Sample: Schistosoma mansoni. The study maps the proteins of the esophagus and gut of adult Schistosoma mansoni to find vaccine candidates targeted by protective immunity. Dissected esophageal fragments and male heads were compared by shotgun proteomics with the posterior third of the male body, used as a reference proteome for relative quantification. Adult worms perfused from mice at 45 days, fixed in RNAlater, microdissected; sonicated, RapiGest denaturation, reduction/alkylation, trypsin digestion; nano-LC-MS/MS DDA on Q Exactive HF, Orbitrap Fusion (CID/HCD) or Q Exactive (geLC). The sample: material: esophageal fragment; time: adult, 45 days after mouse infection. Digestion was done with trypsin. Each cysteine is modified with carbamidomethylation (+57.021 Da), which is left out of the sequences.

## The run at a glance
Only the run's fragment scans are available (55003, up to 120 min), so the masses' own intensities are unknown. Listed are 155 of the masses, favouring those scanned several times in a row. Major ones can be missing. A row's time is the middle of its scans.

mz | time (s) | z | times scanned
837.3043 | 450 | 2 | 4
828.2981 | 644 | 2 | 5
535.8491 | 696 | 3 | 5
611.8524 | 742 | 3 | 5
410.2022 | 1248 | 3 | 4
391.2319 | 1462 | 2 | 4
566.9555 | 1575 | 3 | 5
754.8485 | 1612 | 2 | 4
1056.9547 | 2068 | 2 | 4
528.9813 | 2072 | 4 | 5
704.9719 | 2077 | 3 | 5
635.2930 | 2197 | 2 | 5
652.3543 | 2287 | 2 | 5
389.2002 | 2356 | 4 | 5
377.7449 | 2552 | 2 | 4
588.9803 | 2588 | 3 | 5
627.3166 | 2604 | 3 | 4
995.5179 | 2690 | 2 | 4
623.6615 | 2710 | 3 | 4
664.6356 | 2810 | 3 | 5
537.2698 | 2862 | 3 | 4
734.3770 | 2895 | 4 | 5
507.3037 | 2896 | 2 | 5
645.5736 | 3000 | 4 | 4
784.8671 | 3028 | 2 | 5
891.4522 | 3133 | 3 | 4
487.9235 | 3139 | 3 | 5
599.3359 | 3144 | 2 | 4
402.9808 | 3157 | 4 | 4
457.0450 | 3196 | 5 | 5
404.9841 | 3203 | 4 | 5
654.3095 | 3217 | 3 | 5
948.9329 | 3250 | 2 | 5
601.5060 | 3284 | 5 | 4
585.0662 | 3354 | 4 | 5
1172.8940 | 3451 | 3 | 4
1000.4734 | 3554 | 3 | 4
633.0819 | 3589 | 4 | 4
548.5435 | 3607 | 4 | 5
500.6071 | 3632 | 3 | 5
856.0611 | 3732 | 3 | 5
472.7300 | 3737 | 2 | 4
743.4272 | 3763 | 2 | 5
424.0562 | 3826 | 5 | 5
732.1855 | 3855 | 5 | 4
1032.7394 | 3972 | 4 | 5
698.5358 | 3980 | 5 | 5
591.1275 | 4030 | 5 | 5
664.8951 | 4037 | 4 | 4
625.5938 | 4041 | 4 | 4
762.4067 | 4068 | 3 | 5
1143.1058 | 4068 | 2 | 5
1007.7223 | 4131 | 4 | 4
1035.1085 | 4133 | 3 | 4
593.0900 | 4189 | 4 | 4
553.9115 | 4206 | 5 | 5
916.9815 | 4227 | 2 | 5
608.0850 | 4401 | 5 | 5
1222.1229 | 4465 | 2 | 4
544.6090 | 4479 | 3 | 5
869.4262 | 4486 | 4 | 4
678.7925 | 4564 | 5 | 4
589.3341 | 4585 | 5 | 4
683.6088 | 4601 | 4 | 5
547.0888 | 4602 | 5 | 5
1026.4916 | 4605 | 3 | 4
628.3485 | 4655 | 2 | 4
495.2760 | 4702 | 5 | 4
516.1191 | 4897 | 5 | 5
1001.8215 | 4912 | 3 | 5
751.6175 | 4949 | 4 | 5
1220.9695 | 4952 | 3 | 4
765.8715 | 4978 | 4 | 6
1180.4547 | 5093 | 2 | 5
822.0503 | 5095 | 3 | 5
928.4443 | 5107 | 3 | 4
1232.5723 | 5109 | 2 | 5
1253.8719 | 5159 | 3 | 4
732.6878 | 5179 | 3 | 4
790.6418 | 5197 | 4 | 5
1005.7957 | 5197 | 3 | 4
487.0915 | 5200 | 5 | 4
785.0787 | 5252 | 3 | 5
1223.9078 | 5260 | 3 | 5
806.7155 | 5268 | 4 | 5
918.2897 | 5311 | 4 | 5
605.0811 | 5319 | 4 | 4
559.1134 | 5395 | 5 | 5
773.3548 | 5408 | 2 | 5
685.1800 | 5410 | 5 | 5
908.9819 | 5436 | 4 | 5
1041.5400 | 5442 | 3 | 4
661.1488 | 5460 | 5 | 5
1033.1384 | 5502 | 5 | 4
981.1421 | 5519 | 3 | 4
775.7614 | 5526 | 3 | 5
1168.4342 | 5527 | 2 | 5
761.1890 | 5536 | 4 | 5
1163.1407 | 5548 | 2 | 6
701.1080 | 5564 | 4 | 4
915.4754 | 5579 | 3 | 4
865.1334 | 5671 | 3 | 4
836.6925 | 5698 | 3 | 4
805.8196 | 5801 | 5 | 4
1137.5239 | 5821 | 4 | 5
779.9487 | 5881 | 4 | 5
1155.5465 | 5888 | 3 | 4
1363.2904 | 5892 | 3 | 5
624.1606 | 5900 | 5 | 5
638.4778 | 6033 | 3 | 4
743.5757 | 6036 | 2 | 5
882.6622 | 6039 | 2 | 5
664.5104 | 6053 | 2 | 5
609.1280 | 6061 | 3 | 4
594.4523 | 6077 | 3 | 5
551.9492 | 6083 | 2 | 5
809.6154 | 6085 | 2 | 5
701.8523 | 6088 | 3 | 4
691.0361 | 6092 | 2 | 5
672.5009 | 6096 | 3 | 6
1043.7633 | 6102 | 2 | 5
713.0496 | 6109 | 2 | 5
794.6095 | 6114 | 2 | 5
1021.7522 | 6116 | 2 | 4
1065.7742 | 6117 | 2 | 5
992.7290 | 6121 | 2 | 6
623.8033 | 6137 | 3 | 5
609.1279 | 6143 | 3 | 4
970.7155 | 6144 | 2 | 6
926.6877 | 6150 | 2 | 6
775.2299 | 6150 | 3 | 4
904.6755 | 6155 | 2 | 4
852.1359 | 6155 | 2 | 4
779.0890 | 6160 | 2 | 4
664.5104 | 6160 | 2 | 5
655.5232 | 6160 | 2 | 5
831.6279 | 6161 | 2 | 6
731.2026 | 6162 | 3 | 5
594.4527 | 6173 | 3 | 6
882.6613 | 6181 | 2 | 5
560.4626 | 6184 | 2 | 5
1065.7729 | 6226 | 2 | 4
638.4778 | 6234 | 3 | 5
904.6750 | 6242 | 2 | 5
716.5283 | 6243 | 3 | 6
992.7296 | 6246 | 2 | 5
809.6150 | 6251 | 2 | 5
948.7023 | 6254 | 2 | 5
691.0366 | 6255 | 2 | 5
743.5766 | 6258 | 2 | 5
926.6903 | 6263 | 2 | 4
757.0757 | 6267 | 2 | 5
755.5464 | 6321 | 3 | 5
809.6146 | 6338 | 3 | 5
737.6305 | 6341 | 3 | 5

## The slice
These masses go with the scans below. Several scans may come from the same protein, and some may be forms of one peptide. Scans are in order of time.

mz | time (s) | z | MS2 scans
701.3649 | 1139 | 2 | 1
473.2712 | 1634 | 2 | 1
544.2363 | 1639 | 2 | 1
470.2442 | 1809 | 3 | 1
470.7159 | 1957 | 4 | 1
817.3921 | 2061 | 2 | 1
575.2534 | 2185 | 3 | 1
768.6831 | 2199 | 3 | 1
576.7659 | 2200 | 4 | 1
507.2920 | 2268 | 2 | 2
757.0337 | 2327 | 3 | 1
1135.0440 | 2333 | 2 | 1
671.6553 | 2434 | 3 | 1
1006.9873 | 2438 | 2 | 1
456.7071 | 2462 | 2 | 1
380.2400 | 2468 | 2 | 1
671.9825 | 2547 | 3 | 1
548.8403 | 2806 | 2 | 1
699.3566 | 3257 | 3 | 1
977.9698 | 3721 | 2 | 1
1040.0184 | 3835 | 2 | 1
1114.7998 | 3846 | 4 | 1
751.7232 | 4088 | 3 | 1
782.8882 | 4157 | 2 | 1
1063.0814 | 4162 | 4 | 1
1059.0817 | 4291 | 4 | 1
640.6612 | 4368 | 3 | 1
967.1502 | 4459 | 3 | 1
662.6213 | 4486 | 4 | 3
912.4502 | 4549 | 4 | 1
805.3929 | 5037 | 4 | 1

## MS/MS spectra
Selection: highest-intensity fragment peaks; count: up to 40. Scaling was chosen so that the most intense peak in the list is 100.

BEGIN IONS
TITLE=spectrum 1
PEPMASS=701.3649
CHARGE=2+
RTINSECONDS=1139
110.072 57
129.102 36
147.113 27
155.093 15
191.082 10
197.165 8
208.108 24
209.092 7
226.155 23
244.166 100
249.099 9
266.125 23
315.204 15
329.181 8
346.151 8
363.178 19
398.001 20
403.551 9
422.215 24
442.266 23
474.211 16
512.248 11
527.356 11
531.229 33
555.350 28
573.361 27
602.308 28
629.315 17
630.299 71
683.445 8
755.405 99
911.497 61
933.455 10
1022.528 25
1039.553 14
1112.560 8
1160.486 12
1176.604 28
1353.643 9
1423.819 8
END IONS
First choice: QPHQGVPNTQAPK
Confidence in the match: high
Other contenders: none
From: Rna-binding ras-gap sh3 binding protein related (A0A3Q0KDZ3)
Fragment ions: immonium H = 110.072; y1-H2O = 129.102; y1 = 147.113; b2-H2O = 208.108; b2-NH3 = 209.092; y2-H2O = 226.155; y2 = 244.166; internal HQ = 266.125; y3 = 315.204; b3-NH3 = 346.151; b3 = 363.178; internal HQGV = 422.215; b4-NH3 = 474.211; internal PNTQA = 512.248; b5-NH3 = 531.229; b6-H2O = 629.315; b6-NH3 = 630.299; y7 = 755.405; y9 = 911.497; y10-NH3 = 1022.528; y10 = 1039.553; y11 = 1176.604

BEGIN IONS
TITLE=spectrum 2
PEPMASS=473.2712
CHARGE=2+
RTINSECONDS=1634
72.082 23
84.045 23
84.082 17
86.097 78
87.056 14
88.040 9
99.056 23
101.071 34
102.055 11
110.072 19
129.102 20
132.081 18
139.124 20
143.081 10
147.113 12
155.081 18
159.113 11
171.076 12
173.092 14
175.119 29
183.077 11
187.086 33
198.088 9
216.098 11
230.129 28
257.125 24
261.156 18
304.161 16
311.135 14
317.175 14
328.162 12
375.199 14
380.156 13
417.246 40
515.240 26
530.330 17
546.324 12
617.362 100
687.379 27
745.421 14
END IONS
First choice: NTLATANIK
Confidence in the match: high
Other contenders: none
From: RNA helicase (G4LXB6)
Fragment ions: immonium K-NH3 = 84.082; immonium L/I = 86.097; a1 = 87.056; y1-H2O = 129.102; y1 = 147.113; b2-H2O = 198.088; b2 = 216.098; y5 = 546.324; y6 = 617.362

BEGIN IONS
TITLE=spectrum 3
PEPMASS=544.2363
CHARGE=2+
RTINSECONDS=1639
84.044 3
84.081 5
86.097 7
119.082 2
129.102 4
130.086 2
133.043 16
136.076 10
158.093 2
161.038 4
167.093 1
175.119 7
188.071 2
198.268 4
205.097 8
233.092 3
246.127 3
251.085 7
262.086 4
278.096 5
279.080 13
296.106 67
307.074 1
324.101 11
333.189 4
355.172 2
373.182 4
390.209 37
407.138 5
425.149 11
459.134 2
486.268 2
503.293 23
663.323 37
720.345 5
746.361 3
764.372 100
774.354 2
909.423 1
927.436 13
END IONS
First choice: CYTCIGGTR
Confidence in the match: high
Other contenders: none
From: RNA helicase (G4LXB6)
Fragment ions: immonium L/I = 86.097; a1 = 133.043; immonium Y = 136.076; y1-NH3 = 158.093; y1 = 175.119; internal TC = 262.086; a2 = 296.106; b2 = 324.101; y3 = 333.189; y4-NH3 = 373.182; y4 = 390.209; b3-H2O = 407.138; b3 = 425.149; y5-NH3 = 486.268; y5 = 503.293; y6 = 663.323; y7-H2O = 746.361; y7 = 764.372; y8-H2O = 909.423; y8 = 927.436

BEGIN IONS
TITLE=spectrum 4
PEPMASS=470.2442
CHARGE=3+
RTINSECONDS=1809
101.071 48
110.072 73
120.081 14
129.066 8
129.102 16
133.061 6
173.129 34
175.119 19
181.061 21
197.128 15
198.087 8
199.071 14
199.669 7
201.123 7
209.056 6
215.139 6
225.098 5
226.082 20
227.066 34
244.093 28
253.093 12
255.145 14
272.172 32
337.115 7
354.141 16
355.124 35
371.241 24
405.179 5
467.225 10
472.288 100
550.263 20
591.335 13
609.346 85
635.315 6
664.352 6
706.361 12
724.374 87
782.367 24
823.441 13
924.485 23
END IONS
First choice: QDQLTVDHTVPR
Confidence in the match: high
Other contenders: none
From: Rna-binding ras-gap sh3 binding protein related (A0A3Q0KDZ3)
Fragment ions: a1 = 101.071; immonium H = 110.072; internal TV-CO = 173.129; y1 = 175.119; internal VP = 197.128; internal TV = 201.123; internal LT = 215.139; internal DH-CO = 225.098; b2-H2O = 226.082; b2-NH3 = 227.066; b2 = 244.093; internal DH = 253.093; y2-NH3 = 255.145; y2 = 272.172; b3-H2O = 354.141; b3-NH3 = 355.124; y3 = 371.241; b4-H2O = 467.225; y4 = 472.288; y5-H2O = 591.335; y5 = 609.346; y6-H2O = 706.361; y6 = 724.374; b7-H2O = 782.367; y7 = 823.441; y8 = 924.485

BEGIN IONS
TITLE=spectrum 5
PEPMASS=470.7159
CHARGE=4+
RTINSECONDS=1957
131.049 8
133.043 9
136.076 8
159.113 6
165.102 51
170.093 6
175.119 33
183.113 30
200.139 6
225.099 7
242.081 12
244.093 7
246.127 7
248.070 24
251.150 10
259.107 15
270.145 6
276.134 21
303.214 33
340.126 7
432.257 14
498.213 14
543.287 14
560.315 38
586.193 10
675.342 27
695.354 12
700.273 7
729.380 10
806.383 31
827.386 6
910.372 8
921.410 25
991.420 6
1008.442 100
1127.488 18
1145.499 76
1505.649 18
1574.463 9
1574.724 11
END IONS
First choice: FQVSCIHSDMDQEKR
Confidence in the match: high
Other contenders: none
From: RNA helicase (G4LXB6)
Fragment ions: immonium C(cam) = 133.043; y1 = 175.119; internal HS = 225.099; internal DQ = 244.093; internal SC = 248.070; internal IH = 251.150; b2-NH3 = 259.107; b2 = 276.134; y2 = 303.214; internal HSD = 340.126; y3 = 432.257; internal SCIH = 498.213; y4-NH3 = 543.287; y4 = 560.315; y5 = 675.342; y6 = 806.383; y7 = 921.410; y8-NH3 = 991.420; y8 = 1008.442; y9-H2O = 1127.488; y9 = 1145.499; y12 = 1505.649

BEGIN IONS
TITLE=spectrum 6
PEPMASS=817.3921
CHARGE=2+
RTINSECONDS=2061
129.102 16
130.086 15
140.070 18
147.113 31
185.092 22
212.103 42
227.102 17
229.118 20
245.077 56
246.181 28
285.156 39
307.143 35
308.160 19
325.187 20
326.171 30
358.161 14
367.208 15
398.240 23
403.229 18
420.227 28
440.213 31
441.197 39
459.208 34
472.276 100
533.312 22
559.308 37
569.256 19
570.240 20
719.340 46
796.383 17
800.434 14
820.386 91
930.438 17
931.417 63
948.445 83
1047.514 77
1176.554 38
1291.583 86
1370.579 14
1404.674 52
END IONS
First choice: QTIDEVQTCSPEVK
Confidence in the match: high
Other contenders: none
From: Rna-binding ras-gap sh3 binding protein related (A0A3Q0KDZ3)
Fragment ions: y1-H2O = 129.102; y1-NH3 = 130.086; y1 = 147.113; internal SP = 185.092; b2-H2O = 212.103; internal PE = 227.102; internal ID = 229.118; internal DE = 245.077; y2 = 246.181; b3-H2O = 325.187; b3-NH3 = 326.171; internal IDE = 358.161; b4-H2O = 440.213; b4-NH3 = 441.197; internal TIDE = 459.208; y4 = 472.276; y5 = 559.308; b5-H2O = 569.256; b5-NH3 = 570.240; y6 = 719.340; b7-H2O = 796.383; y7 = 820.386; y8-H2O = 930.438; y8-NH3 = 931.417; y8 = 948.445; y9 = 1047.514; y10 = 1176.554; y11 = 1291.583; b12-H2O = 1370.579; y12 = 1404.674

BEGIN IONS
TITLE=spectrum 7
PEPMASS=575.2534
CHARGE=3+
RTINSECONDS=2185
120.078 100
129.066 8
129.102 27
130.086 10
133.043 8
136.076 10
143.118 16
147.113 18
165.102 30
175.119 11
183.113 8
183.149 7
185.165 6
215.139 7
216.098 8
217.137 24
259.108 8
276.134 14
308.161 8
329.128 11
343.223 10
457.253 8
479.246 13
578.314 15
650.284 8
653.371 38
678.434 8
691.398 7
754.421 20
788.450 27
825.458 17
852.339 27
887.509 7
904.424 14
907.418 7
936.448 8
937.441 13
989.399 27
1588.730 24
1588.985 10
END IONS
Compared with scan 5, this peptide measures about 156.10 Da lighter. Recurring here: scan 5's b2. Moved by the same mass: scan 5's y2 to 147.113 (y1 here), y6 to 650.284 (y5 here), y8 to 852.339 (y7 here), y9 to 989.399 (y8 here).
First choice: FQVSCIHSDMDQEK
Confidence in the match: fairly high
Other contenders: none
From: RNA helicase (G4LXB6)
Fragment ions: immonium F = 120.078; y1-H2O = 129.102; y1-NH3 = 130.086; immonium C(cam) = 133.043; y1 = 147.113; b2-NH3 = 259.108; b2 = 276.134; y5 = 650.284; y7 = 852.339; y8 = 989.399

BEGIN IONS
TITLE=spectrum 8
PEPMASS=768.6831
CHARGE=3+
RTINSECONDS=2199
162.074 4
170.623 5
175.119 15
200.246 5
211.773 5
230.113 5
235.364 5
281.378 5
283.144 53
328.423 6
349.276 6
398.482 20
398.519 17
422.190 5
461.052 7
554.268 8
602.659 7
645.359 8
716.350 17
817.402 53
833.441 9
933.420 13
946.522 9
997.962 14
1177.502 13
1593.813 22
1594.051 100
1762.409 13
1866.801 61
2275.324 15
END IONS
First choice: FYKDDSSMIREDTPVCGQR
Confidence in the match: fairly high
Other contenders: none
From: Rna-binding ras-gap sh3 binding protein related (A0A3Q0KDZ3)
Fragment ions: y1 = 175.119; a2 = 283.144; b4 = 554.268; y6 = 716.350; y7 = 817.402; y16^2 = 933.420

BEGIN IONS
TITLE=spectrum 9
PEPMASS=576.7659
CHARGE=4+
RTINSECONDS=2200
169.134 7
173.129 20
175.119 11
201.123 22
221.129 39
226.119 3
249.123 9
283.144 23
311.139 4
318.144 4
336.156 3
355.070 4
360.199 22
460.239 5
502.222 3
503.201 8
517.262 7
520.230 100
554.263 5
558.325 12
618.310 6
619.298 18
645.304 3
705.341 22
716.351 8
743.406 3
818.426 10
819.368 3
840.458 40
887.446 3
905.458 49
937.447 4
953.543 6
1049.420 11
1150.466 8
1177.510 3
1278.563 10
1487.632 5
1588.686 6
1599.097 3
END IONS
The same neutral mass as scan 8, at another charge and at about the same time. Shared peaks include that scan's b4, y1 and y6.
First choice: FYKDDSSMIREDTPVCGQR
Confidence in the match: fairly high
Other contenders: none
From: Rna-binding ras-gap sh3 binding protein related (A0A3Q0KDZ3)
Fragment ions: y1 = 175.119; a2 = 283.144; b2 = 311.139; y3 = 360.199; y4-H2O = 502.222; y4-NH3 = 503.201; y4 = 520.230; b4 = 554.263; y5 = 619.298; y6 = 716.351; b13 = 1588.686
Likely also present: TFSLSTGPSEK/2 at m/z 577.29, with b2 = 249.123; b3 = 336.156; y4 = 460.239; y5 = 517.262; y6 = 618.310; y7 = 705.341; y8 = 818.426; y9 = 905.458

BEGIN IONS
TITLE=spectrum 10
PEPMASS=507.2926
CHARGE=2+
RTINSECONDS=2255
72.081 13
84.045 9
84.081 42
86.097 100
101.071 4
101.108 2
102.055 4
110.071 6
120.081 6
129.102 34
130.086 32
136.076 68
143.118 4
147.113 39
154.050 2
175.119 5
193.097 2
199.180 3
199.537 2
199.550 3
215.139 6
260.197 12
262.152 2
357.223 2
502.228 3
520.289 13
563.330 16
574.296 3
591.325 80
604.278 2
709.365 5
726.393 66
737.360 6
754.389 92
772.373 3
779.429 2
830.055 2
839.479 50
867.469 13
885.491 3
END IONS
First choice: RSLYAYLK
Confidence in the match: high
Other contenders: none
From: DUF4139 domain-containing protein (A0A5K4ENJ7)
Fragment ions: immonium K-NH3 = 84.081; immonium L/I = 86.097; immonium K = 101.108; y1-H2O = 129.102; y1-NH3 = 130.086; immonium Y = 136.076; y1 = 147.113; y2 = 260.197; b3 = 357.223; b4 = 520.289; a5 = 563.330; b5-NH3 = 574.296; b5 = 591.325; a6 = 726.393; b6-NH3 = 737.360; b6 = 754.389; a7 = 839.479; b7 = 867.469

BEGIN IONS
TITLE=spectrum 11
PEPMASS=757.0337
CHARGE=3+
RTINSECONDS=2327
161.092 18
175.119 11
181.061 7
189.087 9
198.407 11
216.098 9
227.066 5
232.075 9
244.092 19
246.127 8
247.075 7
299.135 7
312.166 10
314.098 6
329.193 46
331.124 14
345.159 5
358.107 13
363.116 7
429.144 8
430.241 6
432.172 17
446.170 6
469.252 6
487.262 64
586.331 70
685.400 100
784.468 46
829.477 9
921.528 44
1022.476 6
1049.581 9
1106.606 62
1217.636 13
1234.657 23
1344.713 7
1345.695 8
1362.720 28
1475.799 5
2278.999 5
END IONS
First choice: TSQDMACLQQGQHVVVGTPGR
Confidence in the match: high
Other contenders: none
From: RNA helicase (G4LXB6)
Fragment ions: a2 = 161.092; y1 = 175.119; b2 = 189.087; internal SQ = 216.098; internal AC = 232.075; internal QD = 244.092; internal DM = 247.075; b3-H2O = 299.135; y3-NH3 = 312.166; y3 = 329.193; internal SQD = 331.124; internal ACL = 345.159; internal MAC = 363.116; y4 = 430.241; b4 = 432.172; internal QDMA = 446.170; y5-H2O = 469.252; y5 = 487.262; y6 = 586.331; y7 = 685.400; y8 = 784.468; y9 = 921.528; y10 = 1049.581; y11 = 1106.606; y12-NH3 = 1217.636; y12 = 1234.657; y13-H2O = 1344.713; y13-NH3 = 1345.695; y13 = 1362.720; y14 = 1475.799

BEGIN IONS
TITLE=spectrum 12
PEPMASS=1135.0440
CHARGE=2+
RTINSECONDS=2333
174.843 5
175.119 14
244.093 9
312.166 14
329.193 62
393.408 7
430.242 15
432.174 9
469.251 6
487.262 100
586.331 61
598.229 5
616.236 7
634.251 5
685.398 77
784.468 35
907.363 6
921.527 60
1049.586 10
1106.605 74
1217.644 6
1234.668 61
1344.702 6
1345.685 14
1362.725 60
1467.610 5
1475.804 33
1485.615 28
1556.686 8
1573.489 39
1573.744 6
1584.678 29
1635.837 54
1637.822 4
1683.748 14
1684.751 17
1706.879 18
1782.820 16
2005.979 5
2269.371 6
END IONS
Same neutral mass as scan 11, in a different charge state and at about the same time. Shared peaks include that scan's y7, y8, y9, y10, y11, y12, y13 and y14.
First choice: TSQDMACLQQGQHVVVGTPGR
Confidence in the match: high
Other contenders: none
From: RNA helicase (G4LXB6)
Fragment ions: y1 = 175.119; internal QD = 244.093; y3-NH3 = 312.166; y3 = 329.193; y4 = 430.242; b4 = 432.174; y5-H2O = 469.251; y5 = 487.262; y6 = 586.331; b6-H2O = 616.236; b6 = 634.251; y7 = 685.398; y8 = 784.468; b8 = 907.363; y9 = 921.527; y10 = 1049.586; y11 = 1106.605; y12-NH3 = 1217.644; y12 = 1234.668; y13-H2O = 1344.702; y13-NH3 = 1345.685; y13 = 1362.725; b13-H2O = 1467.610; y14 = 1475.804; b13 = 1485.615; a14 = 1556.686; b14 = 1584.678; y15 = 1635.837; b15 = 1683.748; b15 iso1 = 1684.751; y16 = 1706.879; b16 = 1782.820

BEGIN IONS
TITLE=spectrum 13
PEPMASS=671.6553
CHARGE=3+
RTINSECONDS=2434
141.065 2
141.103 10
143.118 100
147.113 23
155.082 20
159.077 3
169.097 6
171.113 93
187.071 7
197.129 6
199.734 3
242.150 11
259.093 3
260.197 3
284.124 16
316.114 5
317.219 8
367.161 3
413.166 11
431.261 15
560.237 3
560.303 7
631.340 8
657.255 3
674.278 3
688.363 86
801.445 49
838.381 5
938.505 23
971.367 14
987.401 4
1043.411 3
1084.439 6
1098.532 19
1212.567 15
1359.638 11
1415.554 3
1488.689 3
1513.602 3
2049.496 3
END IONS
First choice: AVAPGEEFNCHLGAENGIK
Confidence in the match: high
Other contenders: none
From: DUF4139 domain-containing protein (A0A5K4ENJ7)
Fragment ions: internal AP-CO = 141.103; a2 = 143.118; y1 = 147.113; internal PG = 155.082; internal GE-CO = 159.077; internal AP = 169.097; b2 = 171.113; internal GE = 187.071; b3 = 242.150; internal EE = 259.093; y2 = 260.197; internal PGE = 284.124; internal GEE = 316.114; y3 = 317.219; internal PGEE = 413.166; y4 = 431.261; internal PGEEF = 560.237; y5 = 560.303; y6 = 631.340; internal PGEEFN = 674.278; y7 = 688.363; y8 = 801.445; y9 = 938.505; y10 = 1098.532; y11 = 1212.567; y12 = 1359.638; y13 = 1488.689

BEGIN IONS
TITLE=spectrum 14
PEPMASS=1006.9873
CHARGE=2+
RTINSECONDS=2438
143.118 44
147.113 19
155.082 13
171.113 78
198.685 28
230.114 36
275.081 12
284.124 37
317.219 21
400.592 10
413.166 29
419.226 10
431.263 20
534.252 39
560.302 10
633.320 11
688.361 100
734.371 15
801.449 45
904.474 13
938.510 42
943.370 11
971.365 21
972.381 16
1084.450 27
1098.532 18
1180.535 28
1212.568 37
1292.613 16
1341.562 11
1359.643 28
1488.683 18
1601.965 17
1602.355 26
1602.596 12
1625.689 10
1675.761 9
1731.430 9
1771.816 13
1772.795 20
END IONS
Same neutral mass as scan 13, at another charge and at about the same time. Shared peaks include that scan's y5, y7, y8, y9, y10, y11, y12 and y13.
First choice: AVAPGEEFNCHLGAENGIK
Confidence in the match: fairly high
Other contenders: none
From: DUF4139 domain-containing protein (A0A5K4ENJ7)
Fragment ions: a2 = 143.118; y1 = 147.113; internal PG = 155.082; b2 = 171.113; internal NC = 275.081; internal PGE = 284.124; y3 = 317.219; internal PGEE = 413.166; y4 = 431.263; y5 = 560.302; y7 = 688.361; y8 = 801.449; y9 = 938.510; y10 = 1098.532; y11 = 1212.568; y12 = 1359.643; y13 = 1488.683; y16 = 1771.816

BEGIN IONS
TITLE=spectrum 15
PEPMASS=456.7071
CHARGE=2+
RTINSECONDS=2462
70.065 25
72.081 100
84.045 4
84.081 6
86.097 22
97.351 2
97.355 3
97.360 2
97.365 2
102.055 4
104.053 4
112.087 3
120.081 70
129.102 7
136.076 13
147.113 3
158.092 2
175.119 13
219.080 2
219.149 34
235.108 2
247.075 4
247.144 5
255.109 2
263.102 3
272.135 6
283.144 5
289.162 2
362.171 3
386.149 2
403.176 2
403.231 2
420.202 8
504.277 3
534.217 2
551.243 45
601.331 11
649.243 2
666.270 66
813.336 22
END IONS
First choice: VFDMMNR
Confidence in the match: high
Other contenders: none
From: RNA helicase (G4LXB6)
Fragment ions: immonium V = 72.081; immonium M = 104.053; immonium R-NH3 = 112.087; immonium F = 120.081; y1-NH3 = 158.092; y1 = 175.119; internal DM-CO = 219.080; a2 = 219.149; internal FD-CO = 235.108; internal DM = 247.075; b2 = 247.144; internal FD = 263.102; y2-NH3 = 272.135; y2 = 289.162; b3 = 362.171; y3-NH3 = 403.176; y3 = 420.202; y4-NH3 = 534.217; y4 = 551.243; y5-NH3 = 649.243; y5 = 666.270; y6 = 813.336

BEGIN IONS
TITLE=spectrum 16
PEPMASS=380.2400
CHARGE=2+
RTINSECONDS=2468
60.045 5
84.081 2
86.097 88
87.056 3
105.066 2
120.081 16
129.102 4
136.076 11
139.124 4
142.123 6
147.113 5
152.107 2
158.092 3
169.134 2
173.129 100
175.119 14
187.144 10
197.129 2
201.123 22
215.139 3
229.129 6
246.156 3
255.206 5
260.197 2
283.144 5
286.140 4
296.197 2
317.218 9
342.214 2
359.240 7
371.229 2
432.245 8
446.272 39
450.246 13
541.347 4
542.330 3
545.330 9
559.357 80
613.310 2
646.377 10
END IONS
First choice: SILSIAR
Confidence in the match: fairly high
Other contenders: none
From: RNA helicase (G4LXB6)
Fragment ions: a1 = 60.045; immonium L/I = 86.097; y1-NH3 = 158.092; a2 = 173.129; y1 = 175.119; b2 = 201.123; y2-NH3 = 229.129; y2 = 246.156; b3-H2O = 296.197; y3-NH3 = 342.214; y3 = 359.240; y4 = 446.272; y5-H2O = 541.347; y5-NH3 = 542.330; y5 = 559.357

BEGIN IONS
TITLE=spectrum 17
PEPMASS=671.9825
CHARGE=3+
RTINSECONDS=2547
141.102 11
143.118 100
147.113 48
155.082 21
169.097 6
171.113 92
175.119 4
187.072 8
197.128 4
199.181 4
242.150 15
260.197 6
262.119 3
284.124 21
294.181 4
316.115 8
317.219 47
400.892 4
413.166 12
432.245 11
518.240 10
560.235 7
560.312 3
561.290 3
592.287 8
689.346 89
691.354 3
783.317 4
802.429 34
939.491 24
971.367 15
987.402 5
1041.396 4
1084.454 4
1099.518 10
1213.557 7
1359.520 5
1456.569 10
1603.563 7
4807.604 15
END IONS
Relative to scan 14, this peptide measures about 0.97 Da heavier. The peaks in common include scan 14's b2, y1 and y3. Moved by the same mass: that scan's y8 to 802.429, y9 to 939.491, y10 to 1099.518, y11 to 1213.557.
First choice: AVAPGEEFNCHLGAEN(deam)GIK
Confidence in the match: high
Other contenders: none
From: DUF4139 domain-containing protein (A0A5K4ENJ7)
Fragment ions: internal AP-CO = 141.102; a2 = 143.118; y1 = 147.113; internal PG = 155.082; internal AP = 169.097; b2 = 171.113; internal GE = 187.072; b3 = 242.150; y2 = 260.197; internal FN = 262.119; internal PGE = 284.124; internal GEE = 316.115; y3 = 317.219; internal PGEE = 413.166; y4 = 432.245; internal PGEEF = 560.235; y5 = 561.290; y7 = 689.346; y8 = 802.429; y9 = 939.491; y10 = 1099.518; y11 = 1213.557

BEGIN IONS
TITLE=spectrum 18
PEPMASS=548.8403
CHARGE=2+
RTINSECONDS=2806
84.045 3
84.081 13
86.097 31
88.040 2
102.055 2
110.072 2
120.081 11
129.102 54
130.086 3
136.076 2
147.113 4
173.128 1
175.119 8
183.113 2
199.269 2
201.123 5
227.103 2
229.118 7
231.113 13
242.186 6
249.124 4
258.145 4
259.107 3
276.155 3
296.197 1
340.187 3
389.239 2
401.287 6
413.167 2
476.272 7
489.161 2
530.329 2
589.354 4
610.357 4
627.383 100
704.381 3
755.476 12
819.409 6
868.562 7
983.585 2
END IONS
First choice: LDLKPELLR
Confidence in the match: high
Other contenders: none
From: RNA helicase (G4LXB6)
Fragment ions: immonium E-H2O = 84.045; immonium K-NH3 = 84.081; immonium L/I = 86.097; immonium D = 88.040; immonium E = 102.055; y1 = 175.119; a2 = 201.123; internal PE = 227.103; b2 = 229.118; internal LK = 242.186; b6-NH3^2 = 340.187; y3 = 401.287; y4 = 530.329; y5-NH3 = 610.357; y5 = 627.383; y6 = 755.476; y7 = 868.562; y8 = 983.585
Likely also present: EFDDLSLEK/2 at m/z 548.26, with y1 = 147.113; y2 = 276.155; y3 = 389.239; y4 = 476.272; y5 = 589.354; y6 = 704.381; y7 = 819.409

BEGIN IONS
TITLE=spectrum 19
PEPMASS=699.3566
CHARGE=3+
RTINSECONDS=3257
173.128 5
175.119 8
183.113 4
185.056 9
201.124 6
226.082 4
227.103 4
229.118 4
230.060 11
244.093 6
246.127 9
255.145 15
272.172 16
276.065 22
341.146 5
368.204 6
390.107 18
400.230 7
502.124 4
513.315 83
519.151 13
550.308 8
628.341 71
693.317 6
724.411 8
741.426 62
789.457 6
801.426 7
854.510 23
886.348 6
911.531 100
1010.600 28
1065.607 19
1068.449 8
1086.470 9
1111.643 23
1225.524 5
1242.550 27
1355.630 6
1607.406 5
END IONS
First choice: CDNEPNRVTVGLLDLQPR
Confidence in the match: high
Other contenders: none
From: DUF4139 domain-containing protein (A0A5K4ENJ7)
Fragment ions: internal VT-CO = 173.128; y1 = 175.119; internal VT-H2O = 183.113; internal VT = 201.124; internal NE-H2O = 226.082; internal EP = 227.103; internal LD = 229.118; internal NE = 244.093; y2-NH3 = 255.145; y2 = 272.172; b2 = 276.065; internal NEP = 341.146; internal PNR = 368.204; b3 = 390.107; y3 = 400.230; b4-NH3 = 502.124; y4 = 513.315; b4 = 519.151; y5 = 628.341; y6 = 741.426; y14^2 = 789.457; y7 = 854.510; b7 = 886.348; y8 = 911.531; y9 = 1010.600; b9-H2O = 1068.449; b9 = 1086.470; y10 = 1111.643; b11-NH3 = 1225.524; b11 = 1242.550; b12 = 1355.630

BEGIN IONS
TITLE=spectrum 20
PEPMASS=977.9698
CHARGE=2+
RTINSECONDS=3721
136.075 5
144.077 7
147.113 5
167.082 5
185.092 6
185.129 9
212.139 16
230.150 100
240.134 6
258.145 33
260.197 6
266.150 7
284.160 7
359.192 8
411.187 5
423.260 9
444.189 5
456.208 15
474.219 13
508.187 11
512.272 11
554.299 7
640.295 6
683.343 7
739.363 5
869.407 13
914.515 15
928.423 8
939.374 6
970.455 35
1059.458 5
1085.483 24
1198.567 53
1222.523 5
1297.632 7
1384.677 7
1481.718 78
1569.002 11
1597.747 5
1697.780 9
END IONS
First choice: no peptide assigned

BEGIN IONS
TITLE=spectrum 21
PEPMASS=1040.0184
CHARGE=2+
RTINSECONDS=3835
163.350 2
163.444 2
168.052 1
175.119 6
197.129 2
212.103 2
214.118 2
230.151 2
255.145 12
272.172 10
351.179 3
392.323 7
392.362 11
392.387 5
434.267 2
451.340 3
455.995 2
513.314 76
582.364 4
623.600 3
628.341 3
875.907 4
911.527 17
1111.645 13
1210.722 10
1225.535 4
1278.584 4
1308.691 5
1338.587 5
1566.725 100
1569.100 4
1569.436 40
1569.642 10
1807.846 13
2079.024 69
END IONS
First choice: CDNEPN(-nh3)RVTVGLLDLQPR
Confidence in the match: very low
Other contenders: CDN(-nh3)EPNRVTVGLLDLQPR - very low
The fragments leave the site open.
From: DUF4139 domain-containing protein (A0A5K4ENJ7), if the peptide is right
Fragment ions for the leading candidate: y1 = 175.119; y2-NH3 = 255.145; y2 = 272.172; internal PN(-nh3)R = 351.179; y4 = 513.314; y5 = 628.341; y8 = 911.527; y10 = 1111.645; y11 = 1210.722; b11 = 1225.535; b14 = 1566.725; b16 = 1807.846; parent = 2079.024

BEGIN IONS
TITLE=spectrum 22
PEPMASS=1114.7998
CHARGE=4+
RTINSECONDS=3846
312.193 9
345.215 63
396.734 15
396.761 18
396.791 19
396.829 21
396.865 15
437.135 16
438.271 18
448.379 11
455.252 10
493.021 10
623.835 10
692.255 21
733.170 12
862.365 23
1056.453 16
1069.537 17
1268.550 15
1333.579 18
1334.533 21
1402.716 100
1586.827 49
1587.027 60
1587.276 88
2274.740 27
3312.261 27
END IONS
First choice: not identified

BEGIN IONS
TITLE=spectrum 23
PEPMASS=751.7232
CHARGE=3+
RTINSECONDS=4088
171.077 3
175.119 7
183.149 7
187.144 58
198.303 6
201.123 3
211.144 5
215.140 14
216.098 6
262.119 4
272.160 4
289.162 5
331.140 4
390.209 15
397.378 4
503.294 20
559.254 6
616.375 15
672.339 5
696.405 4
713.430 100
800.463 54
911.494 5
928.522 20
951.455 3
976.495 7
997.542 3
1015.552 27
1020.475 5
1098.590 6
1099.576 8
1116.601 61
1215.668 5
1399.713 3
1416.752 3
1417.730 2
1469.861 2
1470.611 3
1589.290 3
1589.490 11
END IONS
First choice: TLGSSMLFNSVTSQSPLLTNR
Confidence in the match: high
Other contenders: none
From: DUF4139 domain-containing protein (A0A5K4ENJ7)
Fragment ions: y1 = 175.119; internal PL-CO = 183.149; a2 = 187.144; internal VT = 201.123; internal PL = 211.144; b2 = 215.140; internal SQ = 216.098; internal FN = 262.119; b3 = 272.160; y2 = 289.162; y3 = 390.209; y4 = 503.294; b6-H2O = 559.254; y5 = 616.375; b7-H2O = 672.339; y6-NH3 = 696.405; y6 = 713.430; y7 = 800.463; y8-NH3 = 911.494; y8 = 928.522; b9 = 951.455; y9-H2O = 997.542; y9 = 1015.552; b10-H2O = 1020.475; y10-H2O = 1098.590; y10-NH3 = 1099.576; y10 = 1116.601; y11 = 1215.668; y13-NH3 = 1399.713; y13 = 1416.752

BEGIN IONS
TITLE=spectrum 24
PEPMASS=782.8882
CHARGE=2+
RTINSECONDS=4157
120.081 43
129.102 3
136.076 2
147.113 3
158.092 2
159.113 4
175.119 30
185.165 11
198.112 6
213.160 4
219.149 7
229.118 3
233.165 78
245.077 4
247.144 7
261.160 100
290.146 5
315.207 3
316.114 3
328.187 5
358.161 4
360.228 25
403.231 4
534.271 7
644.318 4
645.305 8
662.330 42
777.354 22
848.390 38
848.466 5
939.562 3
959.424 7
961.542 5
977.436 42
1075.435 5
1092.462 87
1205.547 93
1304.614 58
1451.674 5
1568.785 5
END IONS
First choice: IFVLDEADQMLDR
Confidence in the match: high
Other contenders: none
From: RNA helicase (G4LXB6)
Fragment ions: immonium F = 120.081; y1-NH3 = 158.092; y1 = 175.119; internal VL-CO = 185.165; internal VL = 213.160; internal FV-CO = 219.149; internal LD = 229.118; a2 = 233.165; internal DE = 245.077; internal FV = 247.144; b2 = 261.160; y2 = 290.146; internal DEA = 316.114; internal VLD = 328.187; internal LDE = 358.161; b3 = 360.228; y3 = 403.231; y4 = 534.271; y5-H2O = 644.318; y5-NH3 = 645.305; y5 = 662.330; y6 = 777.354; y7 = 848.390; y8-H2O = 959.424; y8 = 977.436; y9-NH3 = 1075.435; y9 = 1092.462; y10 = 1205.547; y11 = 1304.614; y12 = 1451.674

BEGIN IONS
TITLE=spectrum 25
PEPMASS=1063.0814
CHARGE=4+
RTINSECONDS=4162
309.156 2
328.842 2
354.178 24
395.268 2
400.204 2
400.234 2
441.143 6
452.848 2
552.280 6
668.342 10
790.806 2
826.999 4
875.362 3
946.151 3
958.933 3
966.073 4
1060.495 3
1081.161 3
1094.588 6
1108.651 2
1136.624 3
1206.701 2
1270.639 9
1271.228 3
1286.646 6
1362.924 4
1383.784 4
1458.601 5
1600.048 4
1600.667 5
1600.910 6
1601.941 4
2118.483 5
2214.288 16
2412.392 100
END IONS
First choice: TSNLM(ox)NSQPALLPTPQQPTPSVGTVATIQLEVPRPPAIIR
Confidence in the match: low
Other contenders: none
From: DUF4139 domain-containing protein (A0A5K4ENJ7), if the peptide is right
Fragment ions: internal PQQ = 354.178; internal PTPQQ = 552.280; b8-NH3 = 875.362; y18^2 = 966.073; y23^2 = 1206.701; b12 = 1286.646; y21 = 2214.288; y23 = 2412.392

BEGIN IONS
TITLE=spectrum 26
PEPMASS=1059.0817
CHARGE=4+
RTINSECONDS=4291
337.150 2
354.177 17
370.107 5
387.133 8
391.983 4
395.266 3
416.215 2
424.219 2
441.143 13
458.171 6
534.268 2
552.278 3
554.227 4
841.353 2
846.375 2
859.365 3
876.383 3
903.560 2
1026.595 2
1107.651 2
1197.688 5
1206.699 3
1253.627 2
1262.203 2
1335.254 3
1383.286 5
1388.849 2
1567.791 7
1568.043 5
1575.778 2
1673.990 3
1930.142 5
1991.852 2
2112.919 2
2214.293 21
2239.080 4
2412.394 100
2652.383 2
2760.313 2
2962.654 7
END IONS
First choice: TSNLMNSQPALLPTPQQPTPSVGTVATIQLEVPRPPAIIR
Confidence in the match: low
Other contenders: none
From: DUF4139 domain-containing protein (A0A5K4ENJ7), if the peptide is right
Fragment ions: internal PQQ = 354.177; internal PALL = 395.266; b4 = 416.215; internal PTPQ = 424.219; internal PTPQQ = 552.278; b8-NH3 = 859.365; b8 = 876.383; y21^2 = 1107.651; y23-H2O^2 = 1197.688; y23^2 = 1206.699; b12-NH3 = 1253.627; y26^2 = 1383.286; y15 = 1673.990; y21 = 2214.293; y23 = 2412.394

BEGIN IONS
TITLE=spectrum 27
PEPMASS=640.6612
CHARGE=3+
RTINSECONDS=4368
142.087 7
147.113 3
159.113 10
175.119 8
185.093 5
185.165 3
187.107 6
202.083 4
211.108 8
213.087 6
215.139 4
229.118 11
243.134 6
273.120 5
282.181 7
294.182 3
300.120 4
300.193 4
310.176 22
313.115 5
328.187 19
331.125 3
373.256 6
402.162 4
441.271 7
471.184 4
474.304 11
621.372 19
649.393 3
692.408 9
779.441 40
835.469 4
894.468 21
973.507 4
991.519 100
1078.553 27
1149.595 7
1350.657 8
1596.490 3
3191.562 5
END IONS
First choice: (ac)-VSVIESNASPDSAFTVVR
Confidence in the match: high
Other contenders: none
From: Rna-binding ras-gap sh3 binding protein related (A0A3Q0KDZ3)
Fragment ions: b1 = 142.087; internal SV-CO = 159.113; y1 = 175.119; internal SP = 185.093; internal SV = 187.107; internal SN = 202.083; b2-H2O = 211.108; internal PD = 213.087; internal IE-CO = 215.139; b2 = 229.118; internal IE = 243.134; internal SNA = 273.120; internal SPD = 300.120; a3 = 300.193; b3-H2O = 310.176; internal ESN-H2O = 313.115; b3 = 328.187; internal ESN = 331.125; y3 = 373.256; internal ESNA = 402.162; b4 = 441.271; y4 = 474.304; y5 = 621.372; y6 = 692.408; y7 = 779.441; y8 = 894.468; y9-H2O = 973.507; y9 = 991.519; y10 = 1078.553; y11 = 1149.595; y13 = 1350.657

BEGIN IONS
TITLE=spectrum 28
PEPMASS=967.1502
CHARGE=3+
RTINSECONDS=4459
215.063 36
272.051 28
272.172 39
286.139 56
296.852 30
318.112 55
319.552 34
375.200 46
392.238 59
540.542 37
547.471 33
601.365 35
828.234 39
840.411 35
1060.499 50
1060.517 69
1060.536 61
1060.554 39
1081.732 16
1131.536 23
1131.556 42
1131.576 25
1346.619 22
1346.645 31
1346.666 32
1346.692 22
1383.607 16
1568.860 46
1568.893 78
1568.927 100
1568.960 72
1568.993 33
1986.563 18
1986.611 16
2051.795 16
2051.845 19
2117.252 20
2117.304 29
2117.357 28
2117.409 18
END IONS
First choice: AMDIGLGLSAPVEADLNTANESELLAER
Confidence in the match: low
Other contenders: none
From: KH_dom_type_1 domain-containing protein (A0A5K4F1D6), if the peptide is right
Fragment ions: b3 = 318.112; y3 = 375.200; y5 = 601.365; y9 = 1060.536; y10 = 1131.556; y12 = 1346.645

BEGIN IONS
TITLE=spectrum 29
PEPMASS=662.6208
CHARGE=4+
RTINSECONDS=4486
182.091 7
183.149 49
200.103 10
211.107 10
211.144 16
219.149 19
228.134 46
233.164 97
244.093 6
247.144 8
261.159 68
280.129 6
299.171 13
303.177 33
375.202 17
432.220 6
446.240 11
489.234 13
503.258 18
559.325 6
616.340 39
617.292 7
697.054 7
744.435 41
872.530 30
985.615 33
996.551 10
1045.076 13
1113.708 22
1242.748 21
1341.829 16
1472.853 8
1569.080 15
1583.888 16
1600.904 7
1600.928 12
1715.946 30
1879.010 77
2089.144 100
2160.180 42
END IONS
First choice: no peptide assigned

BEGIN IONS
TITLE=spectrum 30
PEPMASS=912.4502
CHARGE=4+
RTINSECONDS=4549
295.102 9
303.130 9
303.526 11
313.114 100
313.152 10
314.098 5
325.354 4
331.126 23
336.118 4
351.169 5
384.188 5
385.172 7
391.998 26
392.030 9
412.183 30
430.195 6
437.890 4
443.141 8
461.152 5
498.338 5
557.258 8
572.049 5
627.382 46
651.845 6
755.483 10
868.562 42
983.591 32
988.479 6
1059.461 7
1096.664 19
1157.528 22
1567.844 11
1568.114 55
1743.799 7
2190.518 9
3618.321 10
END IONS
Against scan 18, the neutral mass is about 2550.11 Da heavier. The peaks in common include scan 18's y5, y6, y7 and y8.
First choice: (ac)-SNSVEDSEIETNYHEVVDGFEKLDLKPELLR
Confidence in the match: low
Other contenders: none
From: RNA helicase (G4LXB6), if the peptide is right
Fragment ions: a3 = 303.130; b3-H2O = 313.114; b3-NH3 = 314.098; b3 = 331.126; b4-H2O = 412.183; b4 = 430.195; internal EDSE = 461.152; y5 = 627.382; y6 = 755.483; y7 = 868.562; y8 = 983.591; y9 = 1096.664

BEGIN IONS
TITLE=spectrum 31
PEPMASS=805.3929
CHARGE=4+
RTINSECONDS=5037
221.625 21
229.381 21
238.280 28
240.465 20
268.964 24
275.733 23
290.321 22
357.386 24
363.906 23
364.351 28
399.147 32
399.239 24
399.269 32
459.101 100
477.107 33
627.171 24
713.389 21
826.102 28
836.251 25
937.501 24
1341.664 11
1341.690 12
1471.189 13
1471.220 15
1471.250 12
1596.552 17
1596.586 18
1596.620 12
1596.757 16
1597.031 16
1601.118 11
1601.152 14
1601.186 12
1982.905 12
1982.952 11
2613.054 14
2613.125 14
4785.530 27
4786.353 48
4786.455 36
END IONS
First choice: no confident match

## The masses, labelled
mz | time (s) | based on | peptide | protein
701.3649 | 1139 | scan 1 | QPHQGVPNTQAPK | Rna-binding ras-gap sh3 binding protein related (A0A3Q0KDZ3)
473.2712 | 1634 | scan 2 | NTLATANIK | RNA helicase (G4LXB6)
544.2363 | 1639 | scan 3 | CYTCIGGTR | RNA helicase (G4LXB6)
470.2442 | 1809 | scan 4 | QDQLTVDHTVPR | Rna-binding ras-gap sh3 binding protein related (A0A3Q0KDZ3)
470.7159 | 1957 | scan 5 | FQVSCIHSDMDQEKR | RNA helicase (G4LXB6)
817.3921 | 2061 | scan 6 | QTIDEVQTCSPEVK | Rna-binding ras-gap sh3 binding protein related (A0A3Q0KDZ3)
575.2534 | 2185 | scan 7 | FQVSCIHSDMDQEK | RNA helicase (G4LXB6)
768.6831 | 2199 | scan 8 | FYKDDSSMIREDTPVCGQR | Rna-binding ras-gap sh3 binding protein related (A0A3Q0KDZ3)
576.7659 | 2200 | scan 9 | FYKDDSSMIREDTPVCGQR | Rna-binding ras-gap sh3 binding protein related (A0A3Q0KDZ3)
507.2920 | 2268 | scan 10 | RSLYAYLK | DUF4139 domain-containing protein (A0A5K4ENJ7)
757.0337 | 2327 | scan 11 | TSQDMACLQQGQHVVVGTPGR | RNA helicase (G4LXB6)
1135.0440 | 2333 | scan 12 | TSQDMACLQQGQHVVVGTPGR | RNA helicase (G4LXB6)
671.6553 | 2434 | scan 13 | AVAPGEEFNCHLGAENGIK | DUF4139 domain-containing protein (A0A5K4ENJ7)
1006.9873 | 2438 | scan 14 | AVAPGEEFNCHLGAENGIK | DUF4139 domain-containing protein (A0A5K4ENJ7)
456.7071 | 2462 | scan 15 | VFDMMNR | RNA helicase (G4LXB6)
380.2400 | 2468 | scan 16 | SILSIAR | RNA helicase (G4LXB6)
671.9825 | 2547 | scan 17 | AVAPGEEFNCHLGAEN(deam)GIK | DUF4139 domain-containing protein (A0A5K4ENJ7)
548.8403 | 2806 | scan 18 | LDLKPELLR | RNA helicase (G4LXB6)
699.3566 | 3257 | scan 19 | CDNEPNRVTVGLLDLQPR | DUF4139 domain-containing protein (A0A5K4ENJ7)
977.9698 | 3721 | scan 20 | no label | -
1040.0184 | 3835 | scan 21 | CDNEPN(-nh3)RVTVGLLDLQPR (only a guess) | DUF4139 domain-containing protein (A0A5K4ENJ7), if the peptide is right
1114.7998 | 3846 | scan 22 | no label | -
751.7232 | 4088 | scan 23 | TLGSSMLFNSVTSQSPLLTNR | DUF4139 domain-containing protein (A0A5K4ENJ7)
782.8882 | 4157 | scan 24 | IFVLDEADQMLDR | RNA helicase (G4LXB6)
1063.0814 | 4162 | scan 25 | TSNLM(ox)NSQPALLPTPQQPTPSVGTVATIQLEVPRPPAIIR (uncertain) | DUF4139 domain-containing protein (A0A5K4ENJ7), if the peptide is right
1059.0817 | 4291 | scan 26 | TSNLMNSQPALLPTPQQPTPSVGTVATIQLEVPRPPAIIR (uncertain) | DUF4139 domain-containing protein (A0A5K4ENJ7), if the peptide is right
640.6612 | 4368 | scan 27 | (ac)-VSVIESNASPDSAFTVVR | Rna-binding ras-gap sh3 binding protein related (A0A3Q0KDZ3)
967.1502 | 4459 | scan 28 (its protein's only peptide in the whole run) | AMDIGLGLSAPVEADLNTANESELLAER (uncertain) | KH_dom_type_1 domain-containing protein (A0A5K4F1D6), if the peptide is right (rests on one peptide)
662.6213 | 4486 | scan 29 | no label | -
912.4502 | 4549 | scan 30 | (ac)-SNSVEDSEIETNYHEVVDGFEKLDLKPELLR (uncertain) | RNA helicase (G4LXB6), if the peptide is right
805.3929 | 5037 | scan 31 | no label | -

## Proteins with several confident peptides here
- Scans 1, 4, 6, 8, 9 and 27: 5 peptides of Rna-binding ras-gap sh3 binding protein related (A0A3Q0KDZ3). These scans cover residues 2-19, 50-68, 198-223 and 263-275 of its 378 residues.
- Scans 2, 3, 5, 7, 11, 12, 15, 16, 18 and 24: 9 peptides of RNA helicase (G4LXB6). These scans cover residues 24-32, 118-176, 205-211 and 283-297 of its 392 residues. Scan 30 may belong here too.
- Scans 10, 13, 14, 17, 19 and 23: 4 peptides of DUF4139 domain-containing protein (A0A5K4ENJ7). These scans cover residues 886-906, 947-964, 973-980 and 1012-1030 of its 1148 residues. Scans 21, 25 and 26 may belong here too.